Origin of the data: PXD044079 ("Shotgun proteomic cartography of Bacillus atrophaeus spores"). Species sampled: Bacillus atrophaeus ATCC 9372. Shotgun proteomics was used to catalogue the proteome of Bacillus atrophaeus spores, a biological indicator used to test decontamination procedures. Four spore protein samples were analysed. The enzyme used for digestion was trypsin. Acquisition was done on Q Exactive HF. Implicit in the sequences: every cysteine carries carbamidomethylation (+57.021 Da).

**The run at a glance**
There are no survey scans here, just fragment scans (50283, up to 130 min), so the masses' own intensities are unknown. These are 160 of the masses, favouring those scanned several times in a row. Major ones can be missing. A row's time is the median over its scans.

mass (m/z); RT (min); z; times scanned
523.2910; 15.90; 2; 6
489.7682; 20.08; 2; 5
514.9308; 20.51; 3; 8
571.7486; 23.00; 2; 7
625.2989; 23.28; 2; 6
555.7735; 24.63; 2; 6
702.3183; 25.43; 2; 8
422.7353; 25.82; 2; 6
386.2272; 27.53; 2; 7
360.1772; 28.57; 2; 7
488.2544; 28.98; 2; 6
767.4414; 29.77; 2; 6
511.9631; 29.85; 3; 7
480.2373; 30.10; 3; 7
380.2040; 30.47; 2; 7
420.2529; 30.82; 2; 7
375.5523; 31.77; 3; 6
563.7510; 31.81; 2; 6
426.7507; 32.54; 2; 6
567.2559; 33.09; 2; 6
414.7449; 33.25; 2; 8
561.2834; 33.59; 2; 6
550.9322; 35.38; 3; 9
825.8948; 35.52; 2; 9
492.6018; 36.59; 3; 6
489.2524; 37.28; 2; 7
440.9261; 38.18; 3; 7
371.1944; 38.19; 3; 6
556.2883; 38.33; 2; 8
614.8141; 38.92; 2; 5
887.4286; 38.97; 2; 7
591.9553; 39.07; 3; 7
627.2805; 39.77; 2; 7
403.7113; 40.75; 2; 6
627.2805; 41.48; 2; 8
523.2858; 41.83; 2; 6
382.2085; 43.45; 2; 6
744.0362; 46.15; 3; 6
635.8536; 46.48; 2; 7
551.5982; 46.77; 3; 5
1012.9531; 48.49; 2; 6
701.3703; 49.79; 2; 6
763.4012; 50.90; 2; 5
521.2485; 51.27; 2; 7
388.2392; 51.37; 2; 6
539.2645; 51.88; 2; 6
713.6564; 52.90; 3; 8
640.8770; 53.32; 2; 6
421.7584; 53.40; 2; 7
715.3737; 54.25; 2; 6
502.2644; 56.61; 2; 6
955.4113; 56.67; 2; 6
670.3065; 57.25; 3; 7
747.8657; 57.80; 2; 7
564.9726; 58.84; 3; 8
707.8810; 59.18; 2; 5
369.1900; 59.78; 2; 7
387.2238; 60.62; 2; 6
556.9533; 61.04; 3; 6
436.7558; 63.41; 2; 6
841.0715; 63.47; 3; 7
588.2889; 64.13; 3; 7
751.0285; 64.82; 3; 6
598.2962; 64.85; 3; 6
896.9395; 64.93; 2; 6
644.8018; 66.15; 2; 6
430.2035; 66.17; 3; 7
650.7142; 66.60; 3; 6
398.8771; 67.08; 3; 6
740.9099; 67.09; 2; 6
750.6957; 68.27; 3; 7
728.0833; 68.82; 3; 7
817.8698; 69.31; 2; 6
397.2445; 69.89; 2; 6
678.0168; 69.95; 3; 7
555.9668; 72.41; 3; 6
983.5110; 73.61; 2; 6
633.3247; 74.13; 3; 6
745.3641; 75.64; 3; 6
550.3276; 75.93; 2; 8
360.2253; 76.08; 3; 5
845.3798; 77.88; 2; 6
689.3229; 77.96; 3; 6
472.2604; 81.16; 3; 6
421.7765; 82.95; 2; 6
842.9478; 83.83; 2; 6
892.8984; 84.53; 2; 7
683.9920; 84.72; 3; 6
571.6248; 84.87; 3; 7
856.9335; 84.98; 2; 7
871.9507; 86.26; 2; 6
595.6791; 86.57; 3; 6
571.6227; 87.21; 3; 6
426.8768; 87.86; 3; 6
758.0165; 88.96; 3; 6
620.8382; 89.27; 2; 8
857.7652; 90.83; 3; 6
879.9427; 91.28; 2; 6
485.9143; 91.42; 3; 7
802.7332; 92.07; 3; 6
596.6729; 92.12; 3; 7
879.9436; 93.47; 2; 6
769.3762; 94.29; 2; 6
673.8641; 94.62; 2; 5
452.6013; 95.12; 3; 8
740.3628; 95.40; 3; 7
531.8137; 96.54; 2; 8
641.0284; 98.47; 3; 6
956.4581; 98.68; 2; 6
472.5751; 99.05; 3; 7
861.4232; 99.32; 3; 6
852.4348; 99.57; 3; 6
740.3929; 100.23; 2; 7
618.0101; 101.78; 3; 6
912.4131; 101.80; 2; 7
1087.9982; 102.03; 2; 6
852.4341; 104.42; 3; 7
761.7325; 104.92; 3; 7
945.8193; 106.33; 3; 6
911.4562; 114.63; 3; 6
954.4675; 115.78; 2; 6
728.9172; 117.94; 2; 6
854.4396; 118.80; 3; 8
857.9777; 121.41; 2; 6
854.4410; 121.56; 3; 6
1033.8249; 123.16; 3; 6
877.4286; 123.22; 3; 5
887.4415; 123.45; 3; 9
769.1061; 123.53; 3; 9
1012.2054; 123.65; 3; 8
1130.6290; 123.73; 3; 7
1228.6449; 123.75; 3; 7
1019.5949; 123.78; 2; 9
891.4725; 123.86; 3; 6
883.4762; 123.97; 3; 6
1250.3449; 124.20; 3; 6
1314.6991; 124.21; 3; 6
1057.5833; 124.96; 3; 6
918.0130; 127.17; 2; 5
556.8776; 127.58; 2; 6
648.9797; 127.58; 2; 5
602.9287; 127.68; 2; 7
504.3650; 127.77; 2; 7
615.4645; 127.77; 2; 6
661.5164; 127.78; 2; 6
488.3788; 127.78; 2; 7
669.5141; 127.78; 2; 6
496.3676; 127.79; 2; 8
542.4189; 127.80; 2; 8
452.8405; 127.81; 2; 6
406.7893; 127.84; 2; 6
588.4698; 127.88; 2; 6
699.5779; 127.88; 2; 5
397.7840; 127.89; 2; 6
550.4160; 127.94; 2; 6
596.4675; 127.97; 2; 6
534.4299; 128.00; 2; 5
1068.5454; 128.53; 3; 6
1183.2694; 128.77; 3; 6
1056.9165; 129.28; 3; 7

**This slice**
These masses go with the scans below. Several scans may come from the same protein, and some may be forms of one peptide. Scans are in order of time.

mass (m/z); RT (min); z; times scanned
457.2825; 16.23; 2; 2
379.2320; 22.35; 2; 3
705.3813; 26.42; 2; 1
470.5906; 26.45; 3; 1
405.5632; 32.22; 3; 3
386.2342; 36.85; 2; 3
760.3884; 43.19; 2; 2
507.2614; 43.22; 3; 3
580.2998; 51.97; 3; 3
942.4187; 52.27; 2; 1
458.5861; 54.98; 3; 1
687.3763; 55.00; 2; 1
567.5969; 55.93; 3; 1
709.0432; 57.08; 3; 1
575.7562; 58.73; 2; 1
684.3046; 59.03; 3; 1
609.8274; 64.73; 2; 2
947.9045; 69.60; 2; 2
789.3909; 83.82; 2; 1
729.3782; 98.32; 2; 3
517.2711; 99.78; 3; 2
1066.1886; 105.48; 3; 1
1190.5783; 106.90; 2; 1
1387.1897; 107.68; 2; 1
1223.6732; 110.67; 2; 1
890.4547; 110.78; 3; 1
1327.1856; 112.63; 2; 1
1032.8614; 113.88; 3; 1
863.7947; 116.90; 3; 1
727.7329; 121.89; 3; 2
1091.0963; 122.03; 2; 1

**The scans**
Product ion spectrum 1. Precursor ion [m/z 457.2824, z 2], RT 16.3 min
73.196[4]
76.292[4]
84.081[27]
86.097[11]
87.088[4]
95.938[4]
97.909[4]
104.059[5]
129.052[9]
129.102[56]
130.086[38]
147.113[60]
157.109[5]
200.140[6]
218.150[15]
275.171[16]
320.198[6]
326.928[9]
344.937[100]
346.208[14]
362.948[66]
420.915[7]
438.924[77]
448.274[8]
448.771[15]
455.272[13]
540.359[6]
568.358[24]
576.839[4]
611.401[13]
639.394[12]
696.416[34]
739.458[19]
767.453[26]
Peptide matches:
#1 RVQALAGAK (confidence 99%)
Fragment assignments: K-NH3 immonium = 84.081, L/I immonium = 86.097, y1-H2O = 129.102, y1-NH3 = 130.086, y1 = 147.113, y2-H2O = 200.140, y2 = 218.150, y3 = 275.171, b6++ = 320.198, y4 = 346.208, precursor-H2O++ = 448.274, precursor-NH3++ = 448.771, b4 = 455.272, a5 = 540.359, b5 = 568.358, a6 = 611.401, b6 = 639.394, b7 = 696.416, a8 = 739.458, b8 = 767.453

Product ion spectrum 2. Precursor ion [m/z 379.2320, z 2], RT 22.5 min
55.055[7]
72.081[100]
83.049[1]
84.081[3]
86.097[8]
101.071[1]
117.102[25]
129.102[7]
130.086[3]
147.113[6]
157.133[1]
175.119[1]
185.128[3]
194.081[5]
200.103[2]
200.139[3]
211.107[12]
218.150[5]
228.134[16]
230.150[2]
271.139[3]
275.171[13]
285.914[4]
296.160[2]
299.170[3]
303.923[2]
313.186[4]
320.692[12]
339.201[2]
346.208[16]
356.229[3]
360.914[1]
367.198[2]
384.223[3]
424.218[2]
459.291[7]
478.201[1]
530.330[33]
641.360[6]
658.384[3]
Against scan 1, this peptide measures about 156.10 Da lighter. Shared peaks include scan 1's y1, y2, y3 and y4. Moved by the same mass: scan 1's b4 to 299.170 (b3 here).
Peptide matches:
#1 VQALAGAK (confidence 99%)
Fragment assignments: V immonium = 72.081, K-NH3 immonium = 84.081, L/I immonium = 86.097, Q immonium = 101.071, y1-H2O = 129.102, y1-NH3 = 130.086, y1 = 147.113, internal AL-CO = 157.133, internal AL = 185.128, internal QA = 200.103, a2 = 200.139, b2-NH3 = 211.107, y2 = 218.150, b2 = 228.134, y5++ = 230.150, y3 = 275.171, b3 = 299.170, internal QAL = 313.186, y4 = 346.208, internal QALA = 384.223, y5 = 459.291, y6 = 530.330, y7-NH3 = 641.360, y7 = 658.384

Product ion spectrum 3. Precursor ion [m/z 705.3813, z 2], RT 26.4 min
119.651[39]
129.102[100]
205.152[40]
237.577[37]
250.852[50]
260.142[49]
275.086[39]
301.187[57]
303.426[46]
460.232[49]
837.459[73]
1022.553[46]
Peptide matches:
#1 MKEAIIATHNPGK (confidence 90%)
Fragment assignments: y1-H2O = 129.102, b2 = 260.142, y3 = 301.187, y8 = 837.459

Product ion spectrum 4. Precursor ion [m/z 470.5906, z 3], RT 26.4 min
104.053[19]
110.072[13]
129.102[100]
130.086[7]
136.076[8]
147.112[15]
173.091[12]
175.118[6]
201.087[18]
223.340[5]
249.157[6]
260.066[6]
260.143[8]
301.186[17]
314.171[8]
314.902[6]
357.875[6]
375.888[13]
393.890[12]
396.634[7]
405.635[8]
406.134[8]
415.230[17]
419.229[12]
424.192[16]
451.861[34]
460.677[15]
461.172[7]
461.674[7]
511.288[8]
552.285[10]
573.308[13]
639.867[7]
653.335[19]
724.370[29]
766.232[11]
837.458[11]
Same neutral mass as scan 3, in a different charge state and at about the same time. Recurring here: scan 3's b2, y3 and y8.
Peptide matches:
#1 MKEAIIATHNPGK (confidence 99%)
Fragment assignments: M immonium = 104.053, H immonium = 110.072, y1-H2O = 129.102, y1-NH3 = 130.086, y1 = 147.112, b2 = 260.143, y3 = 301.186, internal EAI = 314.171, y4 = 415.230, y8++ = 419.229, internal ATHN = 424.192, y10++ = 511.288, y5 = 552.285, b5 = 573.308, y12++ = 639.867, y6 = 653.335, y7 = 724.370, y8 = 837.458

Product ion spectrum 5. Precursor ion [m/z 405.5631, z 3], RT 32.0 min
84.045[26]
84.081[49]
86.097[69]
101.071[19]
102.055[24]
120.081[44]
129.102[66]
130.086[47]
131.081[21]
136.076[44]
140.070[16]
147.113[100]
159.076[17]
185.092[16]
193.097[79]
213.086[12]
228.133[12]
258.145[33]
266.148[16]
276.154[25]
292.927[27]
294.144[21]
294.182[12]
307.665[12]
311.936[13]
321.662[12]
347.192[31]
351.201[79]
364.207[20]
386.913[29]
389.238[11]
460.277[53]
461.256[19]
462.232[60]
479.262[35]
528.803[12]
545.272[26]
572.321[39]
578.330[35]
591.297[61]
Peptide matches:
#1 ASERTPILAEK (confidence 99%)
Fragment assignments: E-H2O immonium = 84.045, K-NH3 immonium = 84.081, L/I immonium = 86.097, E immonium = 102.055, y1-H2O = 129.102, y1-NH3 = 130.086, a2 = 131.081, y1 = 147.113, b2 = 159.076, y2-H2O = 258.145, y2 = 276.154, b6++ = 321.662, y3 = 347.192, y4 = 460.277, b9-H2O++ = 461.256, y9++ = 528.803, b5 = 545.272, y10++ = 572.321

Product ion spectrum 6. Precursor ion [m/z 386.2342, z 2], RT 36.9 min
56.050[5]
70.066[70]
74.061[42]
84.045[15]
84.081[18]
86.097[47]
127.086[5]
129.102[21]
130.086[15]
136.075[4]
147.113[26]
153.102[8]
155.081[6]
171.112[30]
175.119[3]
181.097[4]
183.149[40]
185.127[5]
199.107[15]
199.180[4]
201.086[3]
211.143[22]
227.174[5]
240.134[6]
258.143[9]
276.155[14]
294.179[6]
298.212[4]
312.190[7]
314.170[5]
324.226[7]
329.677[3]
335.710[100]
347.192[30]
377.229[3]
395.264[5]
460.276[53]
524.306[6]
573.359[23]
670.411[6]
Relative to scan 5, the neutral mass is about 443.21 Da lighter. The peaks in common include that scan's y1, y2, y3 and y4.
Peptide matches:
#1 TPILAEK (confidence 99%)
Fragment assignments: P immonium = 70.066, a1 = 74.061, E-H2O immonium = 84.045, K-NH3 immonium = 84.081, L/I immonium = 86.097, y1-H2O = 129.102, y1-NH3 = 130.086, y1 = 147.113, a2 = 171.112, b2-H2O = 181.097, internal PI-CO = 183.149, internal LA = 185.127, b2 = 199.107, internal IL-CO = 199.180, internal AE = 201.086, internal PI = 211.143, internal IL = 227.174, y2-H2O = 258.143, y2 = 276.155, b3-H2O = 294.179, internal ILA = 298.212, b3 = 312.190, internal LAE = 314.170, internal PIL = 324.226, y6++ = 335.710, y3 = 347.192, precursor-H2O++ = 377.229, internal PILA = 395.264, y4 = 460.276, internal PILAE = 524.306, y5 = 573.359, y6 = 670.411

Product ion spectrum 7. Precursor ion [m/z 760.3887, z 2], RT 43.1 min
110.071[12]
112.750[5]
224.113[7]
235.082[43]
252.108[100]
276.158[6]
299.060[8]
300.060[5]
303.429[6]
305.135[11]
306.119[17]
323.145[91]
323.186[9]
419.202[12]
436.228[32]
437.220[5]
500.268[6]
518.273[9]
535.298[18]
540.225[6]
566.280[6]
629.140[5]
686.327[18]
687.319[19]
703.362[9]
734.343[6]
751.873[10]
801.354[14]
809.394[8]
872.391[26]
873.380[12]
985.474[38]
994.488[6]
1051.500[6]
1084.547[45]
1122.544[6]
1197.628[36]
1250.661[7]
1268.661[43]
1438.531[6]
Peptide matches:
#1 NHAIVLADCHLEK (confidence 99%)
Fragment assignments: H immonium = 110.071, a2 = 224.113, b2-NH3 = 235.082, b2 = 252.108, y2 = 276.158, b3-H2O = 305.135, b3-NH3 = 306.119, b3 = 323.145, b4-NH3 = 419.202, b4 = 436.228, b5-NH3 = 518.273, b5 = 535.298, internal CHLE = 540.225, y5 = 686.327, y12++ = 703.362, precursor-NH3++ = 751.873, y6 = 801.354, y7 = 872.391, y8 = 985.474, y9 = 1084.547, y10 = 1197.628, y11-H2O = 1250.661, y11 = 1268.661

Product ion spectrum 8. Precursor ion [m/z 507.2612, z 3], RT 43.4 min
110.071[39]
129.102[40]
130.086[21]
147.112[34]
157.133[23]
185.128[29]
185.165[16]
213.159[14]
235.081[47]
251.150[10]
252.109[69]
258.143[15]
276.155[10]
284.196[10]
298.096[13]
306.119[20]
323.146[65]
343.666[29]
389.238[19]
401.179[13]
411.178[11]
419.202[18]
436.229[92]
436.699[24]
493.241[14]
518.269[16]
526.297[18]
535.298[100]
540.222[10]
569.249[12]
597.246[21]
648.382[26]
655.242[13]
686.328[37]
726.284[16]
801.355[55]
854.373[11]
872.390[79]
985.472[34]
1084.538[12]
Same neutral mass as scan 7, at another charge and at about the same time. The peaks in common include scan 7's b4, b5, y2, y5, y6, y7, y8 and y9.
Peptide matches:
#1 NHAIVLADCHLEK (confidence 99%)
Fragment assignments: H immonium = 110.071, y1-H2O = 129.102, y1-NH3 = 130.086, y1 = 147.112, internal AI-CO = 157.133, internal AI = 185.128, internal IV-CO = 185.165, internal IV = 213.159, b2-NH3 = 235.081, internal HL = 251.150, b2 = 252.109, y2-H2O = 258.143, y2 = 276.155, internal AIV = 284.196, internal CH = 298.096, b3-NH3 = 306.119, b3 = 323.146, y5++ = 343.666, y3 = 389.238, y6++ = 401.179, internal CHL = 411.178, b4-NH3 = 419.202, b4 = 436.229, y7++ = 436.699, y8++ = 493.241, b5-NH3 = 518.269, y4 = 526.297, b5 = 535.298, internal CHLE = 540.222, b6 = 648.382, y5 = 686.328, y6 = 801.355, y7-H2O = 854.373, y7 = 872.390, y8 = 985.472, y9 = 1084.538

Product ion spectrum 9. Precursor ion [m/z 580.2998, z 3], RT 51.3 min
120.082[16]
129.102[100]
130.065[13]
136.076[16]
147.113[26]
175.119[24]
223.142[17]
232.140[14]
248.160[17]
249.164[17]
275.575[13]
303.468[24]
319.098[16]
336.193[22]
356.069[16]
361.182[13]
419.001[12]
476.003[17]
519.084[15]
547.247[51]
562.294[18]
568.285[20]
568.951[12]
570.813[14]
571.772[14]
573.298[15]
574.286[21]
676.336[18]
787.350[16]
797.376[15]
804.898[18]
Peptide matches: unknown

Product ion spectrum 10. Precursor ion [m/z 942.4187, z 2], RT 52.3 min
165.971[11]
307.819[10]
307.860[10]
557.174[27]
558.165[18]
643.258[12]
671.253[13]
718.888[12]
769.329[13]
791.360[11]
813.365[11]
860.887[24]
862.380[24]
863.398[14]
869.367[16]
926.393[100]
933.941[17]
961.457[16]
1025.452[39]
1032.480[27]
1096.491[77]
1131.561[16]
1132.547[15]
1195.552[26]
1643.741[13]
Peptide matches: no confident match

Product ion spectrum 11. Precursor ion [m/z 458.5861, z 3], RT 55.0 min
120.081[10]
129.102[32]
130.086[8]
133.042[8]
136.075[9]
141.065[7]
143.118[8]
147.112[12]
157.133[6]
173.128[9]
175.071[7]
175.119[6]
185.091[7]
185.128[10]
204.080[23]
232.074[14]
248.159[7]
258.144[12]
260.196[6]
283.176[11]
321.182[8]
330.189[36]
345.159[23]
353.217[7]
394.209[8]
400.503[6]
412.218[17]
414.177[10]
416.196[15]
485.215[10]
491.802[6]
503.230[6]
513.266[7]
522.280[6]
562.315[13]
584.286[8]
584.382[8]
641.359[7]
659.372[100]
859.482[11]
Peptide matches:
#1 CALAVSIPGKETK (confidence 99%)
Fragment assignments: y1-H2O = 129.102, y1-NH3 = 130.086, a1 = 133.042, y1 = 147.112, internal AL-CO = 157.133, internal AL = 185.128, a2 = 204.080, b2 = 232.074, y2 = 248.159, internal KE = 258.144, internal PGK = 283.176, y6-H2O++ = 321.182, y6++ = 330.189, b3 = 345.159, internal PGKE = 412.218, b4 = 416.196, internal PGKET = 513.266, y5 = 562.315, b6-H2O = 584.286, y6-H2O = 641.359, y6 = 659.372, y8 = 859.482

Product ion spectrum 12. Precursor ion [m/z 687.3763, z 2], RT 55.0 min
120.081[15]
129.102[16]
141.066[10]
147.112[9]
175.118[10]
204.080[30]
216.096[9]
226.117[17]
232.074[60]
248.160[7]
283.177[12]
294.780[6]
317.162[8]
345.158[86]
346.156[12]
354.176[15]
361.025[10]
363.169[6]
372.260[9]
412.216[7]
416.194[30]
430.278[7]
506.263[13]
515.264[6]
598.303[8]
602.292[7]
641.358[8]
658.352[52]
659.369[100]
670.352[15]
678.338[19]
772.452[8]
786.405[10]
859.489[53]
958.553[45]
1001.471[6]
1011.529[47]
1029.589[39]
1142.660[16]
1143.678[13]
Same neutral mass as scan 11, in a different charge state and at about the same time. Recurring here: that scan's b2, b3, b4, y1, y2, y6 and y8.
Peptide matches:
#1 CALAVSIPGKETK (confidence 99%)
Fragment assignments: y1-H2O = 129.102, y1 = 147.112, a2 = 204.080, b2 = 232.074, y2 = 248.160, internal PGK = 283.177, a3 = 317.162, b3 = 345.158, internal PGKE = 412.216, b4 = 416.194, b5 = 515.264, b6 = 602.292, y6-H2O = 641.358, y6 = 659.369, y7 = 772.452, y8 = 859.489, y9 = 958.553, y10 = 1029.589

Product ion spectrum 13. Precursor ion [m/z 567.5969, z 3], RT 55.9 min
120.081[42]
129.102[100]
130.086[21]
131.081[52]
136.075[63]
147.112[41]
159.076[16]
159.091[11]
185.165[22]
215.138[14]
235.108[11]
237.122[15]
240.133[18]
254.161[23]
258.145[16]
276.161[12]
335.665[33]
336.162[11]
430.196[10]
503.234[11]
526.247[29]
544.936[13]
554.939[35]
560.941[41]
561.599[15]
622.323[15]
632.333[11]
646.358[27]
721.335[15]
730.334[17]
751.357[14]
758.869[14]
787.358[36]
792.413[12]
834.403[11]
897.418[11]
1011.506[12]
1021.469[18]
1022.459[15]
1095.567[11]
Peptide matches:
#1 SATYKEAYGGFSYEK (confidence 99%)
Fragment assignments: F immonium = 120.081, y1-H2O = 129.102, y1-NH3 = 130.086, a2 = 131.081, Y immonium = 136.075, y1 = 147.112, b2 = 159.076, internal AY = 235.108, y2-H2O = 258.145, y2 = 276.161, y4 = 526.247, precursor-H2O+++ = 561.599, y12++ = 721.335, y6 = 730.334, b7 = 751.357, y7 = 787.358, y9 = 1021.469

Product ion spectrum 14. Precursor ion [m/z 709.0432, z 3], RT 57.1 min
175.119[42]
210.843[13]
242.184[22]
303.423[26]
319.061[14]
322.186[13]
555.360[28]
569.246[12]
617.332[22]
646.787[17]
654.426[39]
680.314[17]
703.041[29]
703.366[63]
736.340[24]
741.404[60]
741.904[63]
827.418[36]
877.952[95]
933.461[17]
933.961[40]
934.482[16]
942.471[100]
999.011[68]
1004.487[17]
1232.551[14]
Peptide matches:
#1 KLETGDGRSENHFVGPLIR (confidence 90%)
Fragment assignments: y1 = 175.119, b2 = 242.184, y5 = 555.360, y6 = 654.426, precursor-H2O+++ = 703.041, precursor-NH3+++ = 703.366, b13++ = 736.340, y13++ = 741.404, y13++ iso1 = 741.904, y15++ = 827.418, y16++ = 877.952, y17-H2O++ = 933.461, y17-NH3++ = 933.961, y17++ = 942.471, y18++ = 999.011

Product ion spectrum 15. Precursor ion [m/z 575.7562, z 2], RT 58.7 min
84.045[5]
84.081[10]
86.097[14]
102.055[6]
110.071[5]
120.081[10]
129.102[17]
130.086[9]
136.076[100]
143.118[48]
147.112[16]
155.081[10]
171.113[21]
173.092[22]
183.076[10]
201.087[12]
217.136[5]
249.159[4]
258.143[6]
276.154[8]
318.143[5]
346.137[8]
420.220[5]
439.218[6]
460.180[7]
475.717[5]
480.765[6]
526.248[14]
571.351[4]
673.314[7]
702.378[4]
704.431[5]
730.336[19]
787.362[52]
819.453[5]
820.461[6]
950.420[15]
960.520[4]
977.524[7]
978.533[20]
Against scan 13, the neutral mass is about 550.27 Da lighter. The peaks in common include scan 13's y1, y2, y4, y6 and y7. Shifted by that mass: that scan's b7 to 201.087 (b2 here).
Peptide matches:
#1 EAYGGFSYEK (confidence 99%)
Fragment assignments: E-H2O immonium = 84.045, K-NH3 immonium = 84.081, a1 = 102.055, F immonium = 120.081, y1-H2O = 129.102, y1-NH3 = 130.086, Y immonium = 136.076, y1 = 147.112, a2 = 173.092, b2-H2O = 183.076, b2 = 201.087, y2-H2O = 258.143, y2 = 276.154, b3-H2O = 346.137, y3 = 439.218, b5-H2O = 460.180, y8++ = 475.717, y4 = 526.248, y5 = 673.314, y6 = 730.336, y7 = 787.362, y8 = 950.420

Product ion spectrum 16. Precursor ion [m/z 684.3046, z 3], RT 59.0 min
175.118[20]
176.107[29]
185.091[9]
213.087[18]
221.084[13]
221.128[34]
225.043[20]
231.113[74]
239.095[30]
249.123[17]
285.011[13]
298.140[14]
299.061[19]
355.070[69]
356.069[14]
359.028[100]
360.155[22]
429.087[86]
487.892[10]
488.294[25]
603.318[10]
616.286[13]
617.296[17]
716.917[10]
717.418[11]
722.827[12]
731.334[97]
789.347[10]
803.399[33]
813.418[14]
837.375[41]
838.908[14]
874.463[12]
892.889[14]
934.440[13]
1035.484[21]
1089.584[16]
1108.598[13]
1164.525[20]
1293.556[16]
Peptide matches:
#1 FTEPDPAEETMAEDGQKR (confidence 99%)
Fragment assignments: y1 = 175.118, internal PD-CO = 185.091, internal PD = 213.087, a2 = 221.128, b2-H2O = 231.113, b2 = 249.123, internal PAE = 298.140, b3-H2O = 360.155, y4 = 488.294, y5 = 603.318, y13-NH3++ = 722.827, y13++ = 731.334, y7 = 803.399, y15++ = 837.375, y16-H2O++ = 892.889, y8 = 934.440, y9 = 1035.484, y10 = 1164.525, y11 = 1293.556

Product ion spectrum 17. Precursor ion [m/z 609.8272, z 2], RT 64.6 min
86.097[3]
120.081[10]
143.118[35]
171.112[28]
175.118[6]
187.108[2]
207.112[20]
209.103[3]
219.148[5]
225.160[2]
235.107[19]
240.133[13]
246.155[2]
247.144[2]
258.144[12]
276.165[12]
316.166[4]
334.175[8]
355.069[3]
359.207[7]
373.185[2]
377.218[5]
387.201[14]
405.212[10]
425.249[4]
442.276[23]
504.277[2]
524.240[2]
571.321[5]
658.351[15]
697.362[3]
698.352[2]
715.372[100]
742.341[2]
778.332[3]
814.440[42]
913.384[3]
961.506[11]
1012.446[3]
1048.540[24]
Peptide matches:
#1 AVSFVGSEPVAR (confidence 99%)
Fragment assignments: F immonium = 120.081, a2 = 143.118, b2 = 171.112, y1 = 175.118, internal VS = 187.108, internal SF-CO = 207.112, internal FV-CO = 219.148, internal SF = 235.107, b3-H2O = 240.133, y2 = 246.155, internal FV = 247.144, b3 = 258.144, internal VSF-H2O = 316.166, internal VSF = 334.175, a4 = 377.218, b4-H2O = 387.201, b4 = 405.212, y4-NH3 = 425.249, y4 = 442.276, b5 = 504.277, y5 = 571.321, y6 = 658.351, y7-H2O = 697.362, y7 = 715.372, y8 = 814.440, y9 = 961.506, y10 = 1048.540

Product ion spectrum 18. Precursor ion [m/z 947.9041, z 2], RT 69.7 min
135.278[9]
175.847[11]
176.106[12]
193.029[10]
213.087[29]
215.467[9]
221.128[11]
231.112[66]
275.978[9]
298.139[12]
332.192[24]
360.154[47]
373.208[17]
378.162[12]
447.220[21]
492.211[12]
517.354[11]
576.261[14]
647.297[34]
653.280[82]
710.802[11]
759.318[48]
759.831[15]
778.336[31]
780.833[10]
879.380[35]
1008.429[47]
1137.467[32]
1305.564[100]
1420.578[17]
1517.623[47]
Relative to scan 16, the neutral mass is about 156.10 Da lighter. Shifted by that mass: that scan's y4 to 332.192 (y3 here), y5 to 447.220 (y4 here), y7 to 647.297 (y6 here), y8 to 778.336 (y7 here), y9 to 879.380 (y8 here).
Peptide matches:
#1 FTEPDPAEETMAEDGQK (confidence 99%)
Fragment assignments: internal PD = 213.087, a2 = 221.128, b2-H2O = 231.112, internal PAE = 298.139, y3 = 332.192, b3-H2O = 360.154, b3 = 378.162, y4 = 447.220, y5 = 576.261, y6 = 647.297, y12++ = 653.280, y13++ = 710.802, y14++ = 759.318, y7 = 778.336, y8 = 879.380, y9 = 1008.429, y10 = 1137.467, y12 = 1305.564, y13 = 1420.578, y14 = 1517.623

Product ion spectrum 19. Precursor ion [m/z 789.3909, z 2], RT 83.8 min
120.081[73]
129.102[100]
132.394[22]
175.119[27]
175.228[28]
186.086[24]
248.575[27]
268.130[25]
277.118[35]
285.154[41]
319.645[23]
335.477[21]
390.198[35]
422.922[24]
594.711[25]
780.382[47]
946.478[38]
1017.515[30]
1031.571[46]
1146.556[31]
Peptide matches:
#1 QGVFEAENLSINEK (confidence 90%)
Fragment assignments: F immonium = 120.081, y1-H2O = 129.102, b2 = 186.086, b3-NH3 = 268.130, internal FE = 277.118, b3 = 285.154, y3 = 390.198, precursor-H2O++ = 780.382, y8 = 946.478, y9 = 1017.515, y10 = 1146.556

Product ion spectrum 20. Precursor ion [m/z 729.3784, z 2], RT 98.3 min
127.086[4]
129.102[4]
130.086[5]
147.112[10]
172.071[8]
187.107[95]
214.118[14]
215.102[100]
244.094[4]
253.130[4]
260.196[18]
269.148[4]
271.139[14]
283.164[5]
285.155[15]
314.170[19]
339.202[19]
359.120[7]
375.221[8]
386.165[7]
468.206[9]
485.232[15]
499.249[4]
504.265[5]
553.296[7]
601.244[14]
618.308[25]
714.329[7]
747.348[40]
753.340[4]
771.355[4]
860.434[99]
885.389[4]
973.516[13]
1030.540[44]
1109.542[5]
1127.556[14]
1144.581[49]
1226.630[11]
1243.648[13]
Peptide matches:
#1 DVVNGILENEDIK (confidence 99%)
Fragment assignments: y1-H2O = 129.102, y1-NH3 = 130.086, y1 = 147.112, internal NG = 172.071, a2 = 187.107, internal VN = 214.118, b2 = 215.102, internal EN = 244.094, y2 = 260.196, internal VNG = 271.139, internal NGI = 285.155, b3 = 314.170, internal NED = 359.120, y3 = 375.221, b5-NH3 = 468.206, b5 = 485.232, y4 = 504.265, y5 = 618.308, y6 = 747.348, y7 = 860.434, y8 = 973.516, y9 = 1030.540, y10-NH3 = 1127.556, y10 = 1144.581, y11-NH3 = 1226.630, y11 = 1243.648

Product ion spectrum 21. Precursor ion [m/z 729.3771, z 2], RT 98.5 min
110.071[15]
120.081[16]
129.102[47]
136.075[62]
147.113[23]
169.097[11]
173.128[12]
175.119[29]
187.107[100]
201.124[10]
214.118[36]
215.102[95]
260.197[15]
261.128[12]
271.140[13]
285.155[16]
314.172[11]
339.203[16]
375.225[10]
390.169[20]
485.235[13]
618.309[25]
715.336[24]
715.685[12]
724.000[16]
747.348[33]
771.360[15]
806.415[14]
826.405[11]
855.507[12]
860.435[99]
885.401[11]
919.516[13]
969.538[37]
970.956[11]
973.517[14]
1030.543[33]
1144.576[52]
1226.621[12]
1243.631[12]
Same precursor as scan 20 and at about the same time. The peaks in common include scan 20's y2, y3, y5, y6, y7, y8, y9 and y10.
Peptide matches:
#1 DVVNGILENEDIK (confidence 99%)
Fragment assignments: y1-H2O = 129.102, y1 = 147.113, a2 = 187.107, internal VN = 214.118, b2 = 215.102, y2 = 260.197, internal VNG = 271.140, internal NGI = 285.155, b3 = 314.172, y3 = 375.225, b5 = 485.235, y5 = 618.309, y6 = 747.348, y7 = 860.435, y8 = 973.517, y9 = 1030.543, y10 = 1144.576, y11-NH3 = 1226.621

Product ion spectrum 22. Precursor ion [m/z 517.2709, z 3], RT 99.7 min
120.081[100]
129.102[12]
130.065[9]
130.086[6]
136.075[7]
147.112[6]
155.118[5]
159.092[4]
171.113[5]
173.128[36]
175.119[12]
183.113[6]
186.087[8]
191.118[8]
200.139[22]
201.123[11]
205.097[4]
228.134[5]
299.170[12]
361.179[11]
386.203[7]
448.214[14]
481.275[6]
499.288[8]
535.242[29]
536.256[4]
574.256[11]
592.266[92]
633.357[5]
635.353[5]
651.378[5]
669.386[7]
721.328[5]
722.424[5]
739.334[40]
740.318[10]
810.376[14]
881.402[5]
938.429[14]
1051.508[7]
Peptide matches:
#1 TVQGIIGAAFGSSGER (confidence 99%)
Fragment assignments: F immonium = 120.081, internal GI = 171.113, a2 = 173.128, y1 = 175.119, b2-H2O = 183.113, internal QG = 186.087, internal VQ-CO = 200.139, b2 = 201.123, internal FG = 205.097, internal VQ = 228.134, internal QGI = 299.170, y3 = 361.179, b4 = 386.203, y4 = 448.214, b5-H2O = 481.275, b5 = 499.288, y5 = 535.242, y6-H2O = 574.256, y6 = 592.266, b7-H2O = 651.378, b7 = 669.386, y7-H2O = 721.328, b8-H2O = 722.424, y7 = 739.334, y8 = 810.376, y9 = 881.402, y10 = 938.429, y11 = 1051.508

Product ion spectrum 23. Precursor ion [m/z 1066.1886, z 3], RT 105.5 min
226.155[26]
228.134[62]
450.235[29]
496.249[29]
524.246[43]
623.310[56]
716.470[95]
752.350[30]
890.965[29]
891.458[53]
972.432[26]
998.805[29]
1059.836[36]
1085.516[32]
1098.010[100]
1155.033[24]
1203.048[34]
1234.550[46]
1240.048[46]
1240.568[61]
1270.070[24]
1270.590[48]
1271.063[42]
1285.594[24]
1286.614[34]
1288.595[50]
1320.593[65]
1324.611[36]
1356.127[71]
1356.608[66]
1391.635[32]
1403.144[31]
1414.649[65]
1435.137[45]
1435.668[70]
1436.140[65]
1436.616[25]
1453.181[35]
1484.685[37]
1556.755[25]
Peptide matches:
#1 TVEGHVEGYIAEEPKGEN(+0.98)GFGYDPIFIVK as its M+1 isotope (confidence 85%)
Fragment assignments: a5 = 496.249, b5 = 524.246, b6 = 623.310, y6 = 716.470, b7 = 752.350, y16++ = 891.458, b9 = 972.432, precursor-H2O+++ = 1059.836, b10 = 1085.516, b23++ = 1240.568, b12 = 1285.594, b13 = 1414.649, y14 = 1556.755

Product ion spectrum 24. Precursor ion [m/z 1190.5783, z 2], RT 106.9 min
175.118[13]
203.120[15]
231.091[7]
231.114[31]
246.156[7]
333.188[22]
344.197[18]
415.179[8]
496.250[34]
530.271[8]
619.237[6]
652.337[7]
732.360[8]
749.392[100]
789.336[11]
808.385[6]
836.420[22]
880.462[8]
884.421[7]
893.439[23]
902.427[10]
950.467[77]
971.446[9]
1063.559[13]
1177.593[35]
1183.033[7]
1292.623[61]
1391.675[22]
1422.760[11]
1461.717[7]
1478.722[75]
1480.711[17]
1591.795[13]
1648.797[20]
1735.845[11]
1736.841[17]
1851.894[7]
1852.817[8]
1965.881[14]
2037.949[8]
Peptide matches:
#1 MVIADDSGLSVDNLGGSPGVYSAR (confidence 99%)
Fragment assignments: y1 = 175.118, a2 = 203.120, b2 = 231.114, y2 = 246.156, y3 = 333.188, b3 = 344.197, internal IADD = 415.179, y4 = 496.250, b5 = 530.271, y6 = 652.337, y7-NH3 = 732.360, y7 = 749.392, b8 = 789.336, y8 = 836.420, b9-H2O = 884.421, y9 = 893.439, b9 = 902.427, y10 = 950.467, b10-H2O = 971.446, y11 = 1063.559, y12 = 1177.593, y13 = 1292.623, y14 = 1391.675, y15-NH3 = 1461.717, y15 = 1478.722, y16 = 1591.795, y17 = 1648.797, y18 = 1735.845, y18 iso1 = 1736.841, y20 = 1965.881

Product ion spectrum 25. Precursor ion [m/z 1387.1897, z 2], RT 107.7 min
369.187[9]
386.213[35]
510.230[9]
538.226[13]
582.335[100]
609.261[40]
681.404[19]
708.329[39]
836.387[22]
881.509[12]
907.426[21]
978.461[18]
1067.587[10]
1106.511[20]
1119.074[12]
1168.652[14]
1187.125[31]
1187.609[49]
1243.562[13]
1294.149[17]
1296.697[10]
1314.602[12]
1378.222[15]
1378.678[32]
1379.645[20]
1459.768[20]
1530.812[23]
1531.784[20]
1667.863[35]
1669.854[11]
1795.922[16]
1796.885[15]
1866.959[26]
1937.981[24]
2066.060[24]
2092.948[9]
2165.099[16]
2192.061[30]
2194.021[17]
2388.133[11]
Peptide matches:
#1 ADVDHAVQAAQHAYQTWSLVPVPNR (confidence 99%)
Fragment assignments: y3-NH3 = 369.187, y3 = 386.213, a5 = 510.230, b5 = 538.226, y5 = 582.335, b6 = 609.261, y6 = 681.404, b7 = 708.329, b8 = 836.387, y8 = 881.509, b9 = 907.426, b10 = 978.461, y9 = 1067.587, b11 = 1106.511, y10 = 1168.652, y21++ = 1187.125, b12 = 1243.562, y23++ = 1294.149, y11 = 1296.697, b13 = 1314.602, precursor-NH3++ = 1378.678, y12 = 1459.768, y13 = 1530.812, y14 = 1667.863, y15 = 1795.922, y16 = 1866.959, y17 = 1937.981, y18 = 2066.060, b19 = 2092.948, y19 = 2165.099, b20 = 2192.061, b22 = 2388.133

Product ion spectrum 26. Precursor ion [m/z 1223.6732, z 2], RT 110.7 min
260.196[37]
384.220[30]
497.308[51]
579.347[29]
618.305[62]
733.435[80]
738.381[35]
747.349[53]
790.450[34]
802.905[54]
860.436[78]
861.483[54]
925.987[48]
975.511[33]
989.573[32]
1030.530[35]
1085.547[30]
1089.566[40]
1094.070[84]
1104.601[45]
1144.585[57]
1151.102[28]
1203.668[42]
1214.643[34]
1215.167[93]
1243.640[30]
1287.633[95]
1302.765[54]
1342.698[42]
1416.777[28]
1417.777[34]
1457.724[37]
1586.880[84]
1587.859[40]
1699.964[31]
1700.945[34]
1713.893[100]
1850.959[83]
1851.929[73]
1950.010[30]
Against scan 20, this peptide measures about 988.59 Da heavier. Recurring here: that scan's y2, y5, y6, y7, y9, y10 and y11. Moved by the same mass: scan 20's b2 to 1203.668 (b12 here), b3 to 1302.765 (b13 here).
Peptide matches:
#1 GVLNLVHGAKDVVNGILENEDIK (confidence 99%)
Fragment assignments: y2 = 260.196, b4 = 384.220, b5 = 497.308, b6-NH3 = 579.347, y5 = 618.305, b7 = 733.435, y6 = 747.349, b8 = 790.450, y7 = 860.436, b9 = 861.483, y17++ = 925.987, y18++ = 975.511, b10 = 989.573, y9 = 1030.530, b21-NH3++ = 1085.547, b21++ = 1094.070, b11 = 1104.601, y10 = 1144.585, b12 = 1203.668, precursor-H2O++ = 1214.643, precursor-NH3++ = 1215.167, y11 = 1243.640, b13 = 1302.765, y12 = 1342.698, b14 = 1416.777, b14 iso1 = 1417.777, y13 = 1457.724, b16 = 1586.880, b17 = 1699.964, y16 = 1713.893, y17 = 1850.959, y18 = 1950.010

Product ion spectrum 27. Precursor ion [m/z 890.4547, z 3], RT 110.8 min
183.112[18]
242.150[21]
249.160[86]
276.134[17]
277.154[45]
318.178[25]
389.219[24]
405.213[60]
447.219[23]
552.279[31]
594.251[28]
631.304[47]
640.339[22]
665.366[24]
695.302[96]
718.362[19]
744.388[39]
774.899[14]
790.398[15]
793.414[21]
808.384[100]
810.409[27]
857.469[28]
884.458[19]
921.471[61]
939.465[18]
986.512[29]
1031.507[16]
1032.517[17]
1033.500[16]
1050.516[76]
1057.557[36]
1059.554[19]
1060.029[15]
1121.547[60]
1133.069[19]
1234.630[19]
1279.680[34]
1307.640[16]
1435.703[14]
Peptide matches:
#1 YLQFLQEQKEQLAEIITM(+15.99)ENGK (confidence 99%)
Fragment assignments: internal LQ = 242.150, a2 = 249.160, internal QF = 276.134, b2 = 277.154, y3 = 318.178, internal LQF = 389.219, b3 = 405.213, y4 = 447.219, b4 = 552.279, y5 = 594.251, y6-CH4SO = 631.304, b5 = 665.366, y6 = 695.302, b11++ = 718.362, y7-CH4SO = 744.388, b12++ = 774.899, b6 = 793.414, y7 = 808.384, b13++ = 810.409, y8-CH4SO = 857.469, precursor-H2O+++ = 884.458, y8 = 921.471, y9-CH4SO = 986.512, b8-H2O = 1032.517, b8-NH3 = 1033.500, b8 = 1050.516, y18++ = 1059.554, y10 = 1121.547, y19++ = 1133.069, y11 = 1234.630, b10 = 1307.640, b11 = 1435.703

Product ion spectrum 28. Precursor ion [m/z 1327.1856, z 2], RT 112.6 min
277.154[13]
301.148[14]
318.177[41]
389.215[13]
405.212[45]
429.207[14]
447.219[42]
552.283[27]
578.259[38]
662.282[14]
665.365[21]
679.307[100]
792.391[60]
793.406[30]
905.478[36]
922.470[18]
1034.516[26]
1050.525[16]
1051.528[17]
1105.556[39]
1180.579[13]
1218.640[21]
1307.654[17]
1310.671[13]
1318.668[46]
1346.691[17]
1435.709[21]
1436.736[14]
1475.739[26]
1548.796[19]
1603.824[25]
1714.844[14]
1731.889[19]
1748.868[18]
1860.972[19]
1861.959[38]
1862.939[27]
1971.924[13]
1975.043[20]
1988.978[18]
Relative to scan 27, this peptide measures about 15.99 Da lighter. Shared peaks include scan 27's b3, b4, b5, b8, b10, b11, y3 and y4. Shifted by that mass: that scan's y5 to 578.259, y6 to 679.307, y7 to 792.391, y8 to 905.478, y10 to 1105.556.
Peptide matches:
#1 YLQFLQEQKEQLAEIITMENGK (confidence 99%)
Fragment assignments: b2 = 277.154, y3-NH3 = 301.148, y3 = 318.177, internal LQF = 389.215, b3 = 405.212, y4-H2O = 429.207, y4 = 447.219, b4 = 552.283, y5 = 578.259, y6-NH3 = 662.282, b5 = 665.365, y6 = 679.307, y7 = 792.391, y14-H2O++ = 793.406, y8 = 905.478, b7 = 922.470, y9 = 1034.516, b8 = 1050.525, y18++ = 1051.528, y10 = 1105.556, y20-NH3++ = 1180.579, y11 = 1218.640, b10 = 1307.654, precursor-NH3++ = 1318.668, y12 = 1346.691, b11 = 1435.709, y13 = 1475.739, b12 = 1548.796, y14 = 1603.824, y15-NH3 = 1714.844, y15 = 1731.889, b14 = 1748.868, b15 = 1861.959, b16 = 1975.043, y17 = 1988.978

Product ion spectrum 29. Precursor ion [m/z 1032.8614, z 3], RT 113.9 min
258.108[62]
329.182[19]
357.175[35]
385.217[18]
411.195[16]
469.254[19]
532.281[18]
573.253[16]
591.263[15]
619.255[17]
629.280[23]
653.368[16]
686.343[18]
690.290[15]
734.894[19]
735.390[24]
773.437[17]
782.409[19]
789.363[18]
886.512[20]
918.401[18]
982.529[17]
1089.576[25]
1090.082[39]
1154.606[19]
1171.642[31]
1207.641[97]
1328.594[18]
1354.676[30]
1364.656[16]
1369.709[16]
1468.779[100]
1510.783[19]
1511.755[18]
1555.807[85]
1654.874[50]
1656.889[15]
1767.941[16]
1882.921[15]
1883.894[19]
Peptide matches: unassigned

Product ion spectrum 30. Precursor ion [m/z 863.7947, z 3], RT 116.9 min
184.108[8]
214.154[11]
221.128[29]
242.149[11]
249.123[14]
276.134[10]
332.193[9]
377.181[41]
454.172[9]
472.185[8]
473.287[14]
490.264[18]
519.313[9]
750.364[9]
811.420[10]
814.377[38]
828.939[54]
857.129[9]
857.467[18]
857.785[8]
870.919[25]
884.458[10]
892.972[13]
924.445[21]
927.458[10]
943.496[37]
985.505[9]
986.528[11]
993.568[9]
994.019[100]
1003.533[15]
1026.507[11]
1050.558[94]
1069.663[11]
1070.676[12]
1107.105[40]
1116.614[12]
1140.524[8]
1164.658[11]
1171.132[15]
Peptide matches:
#1 TFQIITTQPELMVETIRDQLGR (confidence 90%)
Fragment assignments: internal QI-CO = 214.154, a2 = 221.128, internal QI = 242.149, b2 = 249.123, internal FQ = 276.134, b3 = 377.181, y4 = 473.287, b4 = 490.264, y14++ = 828.939, precursor-H2O+++ = 857.785, y15-NH3++ = 884.458, y15++ = 892.972, y16++ = 943.496, y17-NH3++ = 985.505, y17++ = 994.019, y18++ = 1050.558, y19++ = 1107.105, y20++ = 1171.132

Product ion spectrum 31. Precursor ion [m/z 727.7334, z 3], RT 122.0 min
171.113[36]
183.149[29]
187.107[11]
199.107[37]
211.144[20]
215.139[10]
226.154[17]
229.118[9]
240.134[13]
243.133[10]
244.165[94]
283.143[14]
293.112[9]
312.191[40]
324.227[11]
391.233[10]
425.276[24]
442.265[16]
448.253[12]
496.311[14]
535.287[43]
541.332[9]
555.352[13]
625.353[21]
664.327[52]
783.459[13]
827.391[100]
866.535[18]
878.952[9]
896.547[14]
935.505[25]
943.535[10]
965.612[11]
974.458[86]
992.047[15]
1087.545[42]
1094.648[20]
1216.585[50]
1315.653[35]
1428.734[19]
Peptide matches:
#1 TPILAEKLVELFYESGFPK (confidence 99%)
Fragment assignments: a2 = 171.113, internal PI-CO = 183.149, b2 = 199.107, internal PI = 211.144, internal EL-CO = 215.139, y2-H2O = 226.154, internal VE = 229.118, internal EL = 243.133, y2 = 244.165, internal YE = 293.112, b3 = 312.191, internal PIL = 324.227, y3 = 391.233, b4 = 425.276, internal LAEK = 442.265, y4 = 448.253, b5 = 496.311, y5 = 535.287, b6 = 625.353, y6 = 664.327, y7 = 827.391, b8 = 866.535, y15++ = 878.952, y16++ = 935.505, y8 = 974.458, y17++ = 992.047, y9 = 1087.545, b10 = 1094.648, y10 = 1216.585, y11 = 1315.653, y12 = 1428.734

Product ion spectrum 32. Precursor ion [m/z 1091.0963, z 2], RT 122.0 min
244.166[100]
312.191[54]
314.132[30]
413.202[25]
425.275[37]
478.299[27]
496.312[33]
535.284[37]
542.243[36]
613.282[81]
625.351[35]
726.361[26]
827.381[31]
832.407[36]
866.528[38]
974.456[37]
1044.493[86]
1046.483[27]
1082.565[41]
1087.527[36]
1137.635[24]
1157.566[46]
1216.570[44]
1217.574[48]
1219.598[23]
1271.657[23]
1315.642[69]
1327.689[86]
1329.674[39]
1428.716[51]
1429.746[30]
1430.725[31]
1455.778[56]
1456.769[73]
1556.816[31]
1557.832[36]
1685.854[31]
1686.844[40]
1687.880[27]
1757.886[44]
The same neutral mass as scan 31, in a different charge state and at about the same time. Shared peaks include that scan's y2, y5, y7, y8, y9, y10, y11 and y12.
Peptide matches:
#1 TPILAEKLVELFYESGFPK (confidence 99%)
Fragment assignments: y2 = 244.166, b3 = 312.191, b4 = 425.275, b5-H2O = 478.299, b5 = 496.312, y5 = 535.284, b6 = 625.351, y7 = 827.381, b8 = 866.528, y8 = 974.456, precursor-NH3++ = 1082.565, y9 = 1087.527, y10 = 1216.570, y10 iso1 = 1217.574, y11 = 1315.642, y12 = 1428.716, y13 = 1556.816, y13 iso1 = 1557.832, y14 = 1685.854, y14 iso1 = 1686.844

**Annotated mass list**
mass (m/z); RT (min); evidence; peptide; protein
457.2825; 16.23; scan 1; RVQALAGAK; iolA
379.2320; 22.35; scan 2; VQALAGAK; iolA
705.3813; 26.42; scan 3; MKEAIIATHNPGK; dITP/XTP pyrophosphatase (A0ABM5LZL1)
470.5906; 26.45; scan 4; MKEAIIATHNPGK; dITP/XTP pyrophosphatase (A0ABM5LZL1)
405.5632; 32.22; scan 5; ASERTPILAEK; iolA
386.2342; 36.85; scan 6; TPILAEK; iolA
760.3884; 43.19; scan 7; NHAIVLADCHLEK; iolA
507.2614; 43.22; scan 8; NHAIVLADCHLEK; iolA
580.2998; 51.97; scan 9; no label; -
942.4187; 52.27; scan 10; no label; -
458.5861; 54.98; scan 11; CALAVSIPGKETK; dITP/XTP pyrophosphatase (A0ABM5LZL1)
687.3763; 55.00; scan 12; CALAVSIPGKETK; dITP/XTP pyrophosphatase (A0ABM5LZL1)
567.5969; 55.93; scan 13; SATYKEAYGGFSYEK; YdeO (A0ABN3Z8S4)
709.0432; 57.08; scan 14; KLETGDGRSENHFVGPLIR; iolA
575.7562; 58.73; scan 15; EAYGGFSYEK; YdeO (A0ABN3Z8S4)
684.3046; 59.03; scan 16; FTEPDPAEETMAEDGQKR; Efflux transporter (A0ABN3ZBB0)
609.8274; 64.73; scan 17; AVSFVGSEPVAR; iolA
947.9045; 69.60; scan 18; FTEPDPAEETMAEDGQK; Efflux transporter (A0ABN3ZBB0)
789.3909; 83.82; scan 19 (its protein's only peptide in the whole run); QGVFEAENLSINEK; Copper resistance protein (A0ABM5M4M0) (rests on one peptide)
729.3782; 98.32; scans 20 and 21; DVVNGILENEDIK; iolA
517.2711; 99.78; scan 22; TVQGIIGAAFGSSGER; iolA
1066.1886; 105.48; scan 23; TVEGHVEGYIAEEPKGEN(+0.98)GFGYDPIFIVK as its M+1 isotope; dITP/XTP pyrophosphatase (A0ABM5LZL1)
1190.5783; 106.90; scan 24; MVIADDSGLSVDNLGGSPGVYSAR; dITP/XTP pyrophosphatase (A0ABM5LZL1)
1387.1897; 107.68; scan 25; ADVDHAVQAAQHAYQTWSLVPVPNR; iolA
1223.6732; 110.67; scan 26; GVLNLVHGAKDVVNGILENEDIK; iolA
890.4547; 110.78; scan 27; YLQFLQEQKEQLAEIITM(+15.99)ENGK; iolA
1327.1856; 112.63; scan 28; YLQFLQEQKEQLAEIITMENGK; iolA
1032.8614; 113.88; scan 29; no label; -
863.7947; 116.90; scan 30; TFQIITTQPELMVETIRDQLGR; YdeO (A0ABN3Z8S4)
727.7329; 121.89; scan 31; TPILAEKLVELFYESGFPK; iolA
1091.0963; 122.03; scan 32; TPILAEKLVELFYESGFPK; iolA

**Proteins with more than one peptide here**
- Scans 1, 2, 5, 6, 7, 8, 14, 17, 20, 21, 22, 25, 26, 27, 28, 31 and 32: 13 peptides of Malonate-semialdehyde dehydrogenase (iolA, A0ABN3Z6U2). These scans cover residues 46-70, 77-98, 179-236, 248-285 and 312-330 of its 484 residues.
- Scans 3, 4, 11, 12, 23 and 24: 4 peptides of dITP/XTP pyrophosphatase (BATR1942_11945, A0ABM5LZL1). These scans cover residues 1-13, 65-88 and 121-162 of its 195 residues.
- Scans 13, 15 and 30: 3 peptides of YdeO (BATR1942_00235, A0ABN3Z8S4). These scans cover residues 206-242 of its 290 residues.
- Scans 16 and 18: 2 peptides of Efflux transporter (BATR1942_10820, A0ABN3ZBB0). These scans cover residues 402-419 of its 430 residues.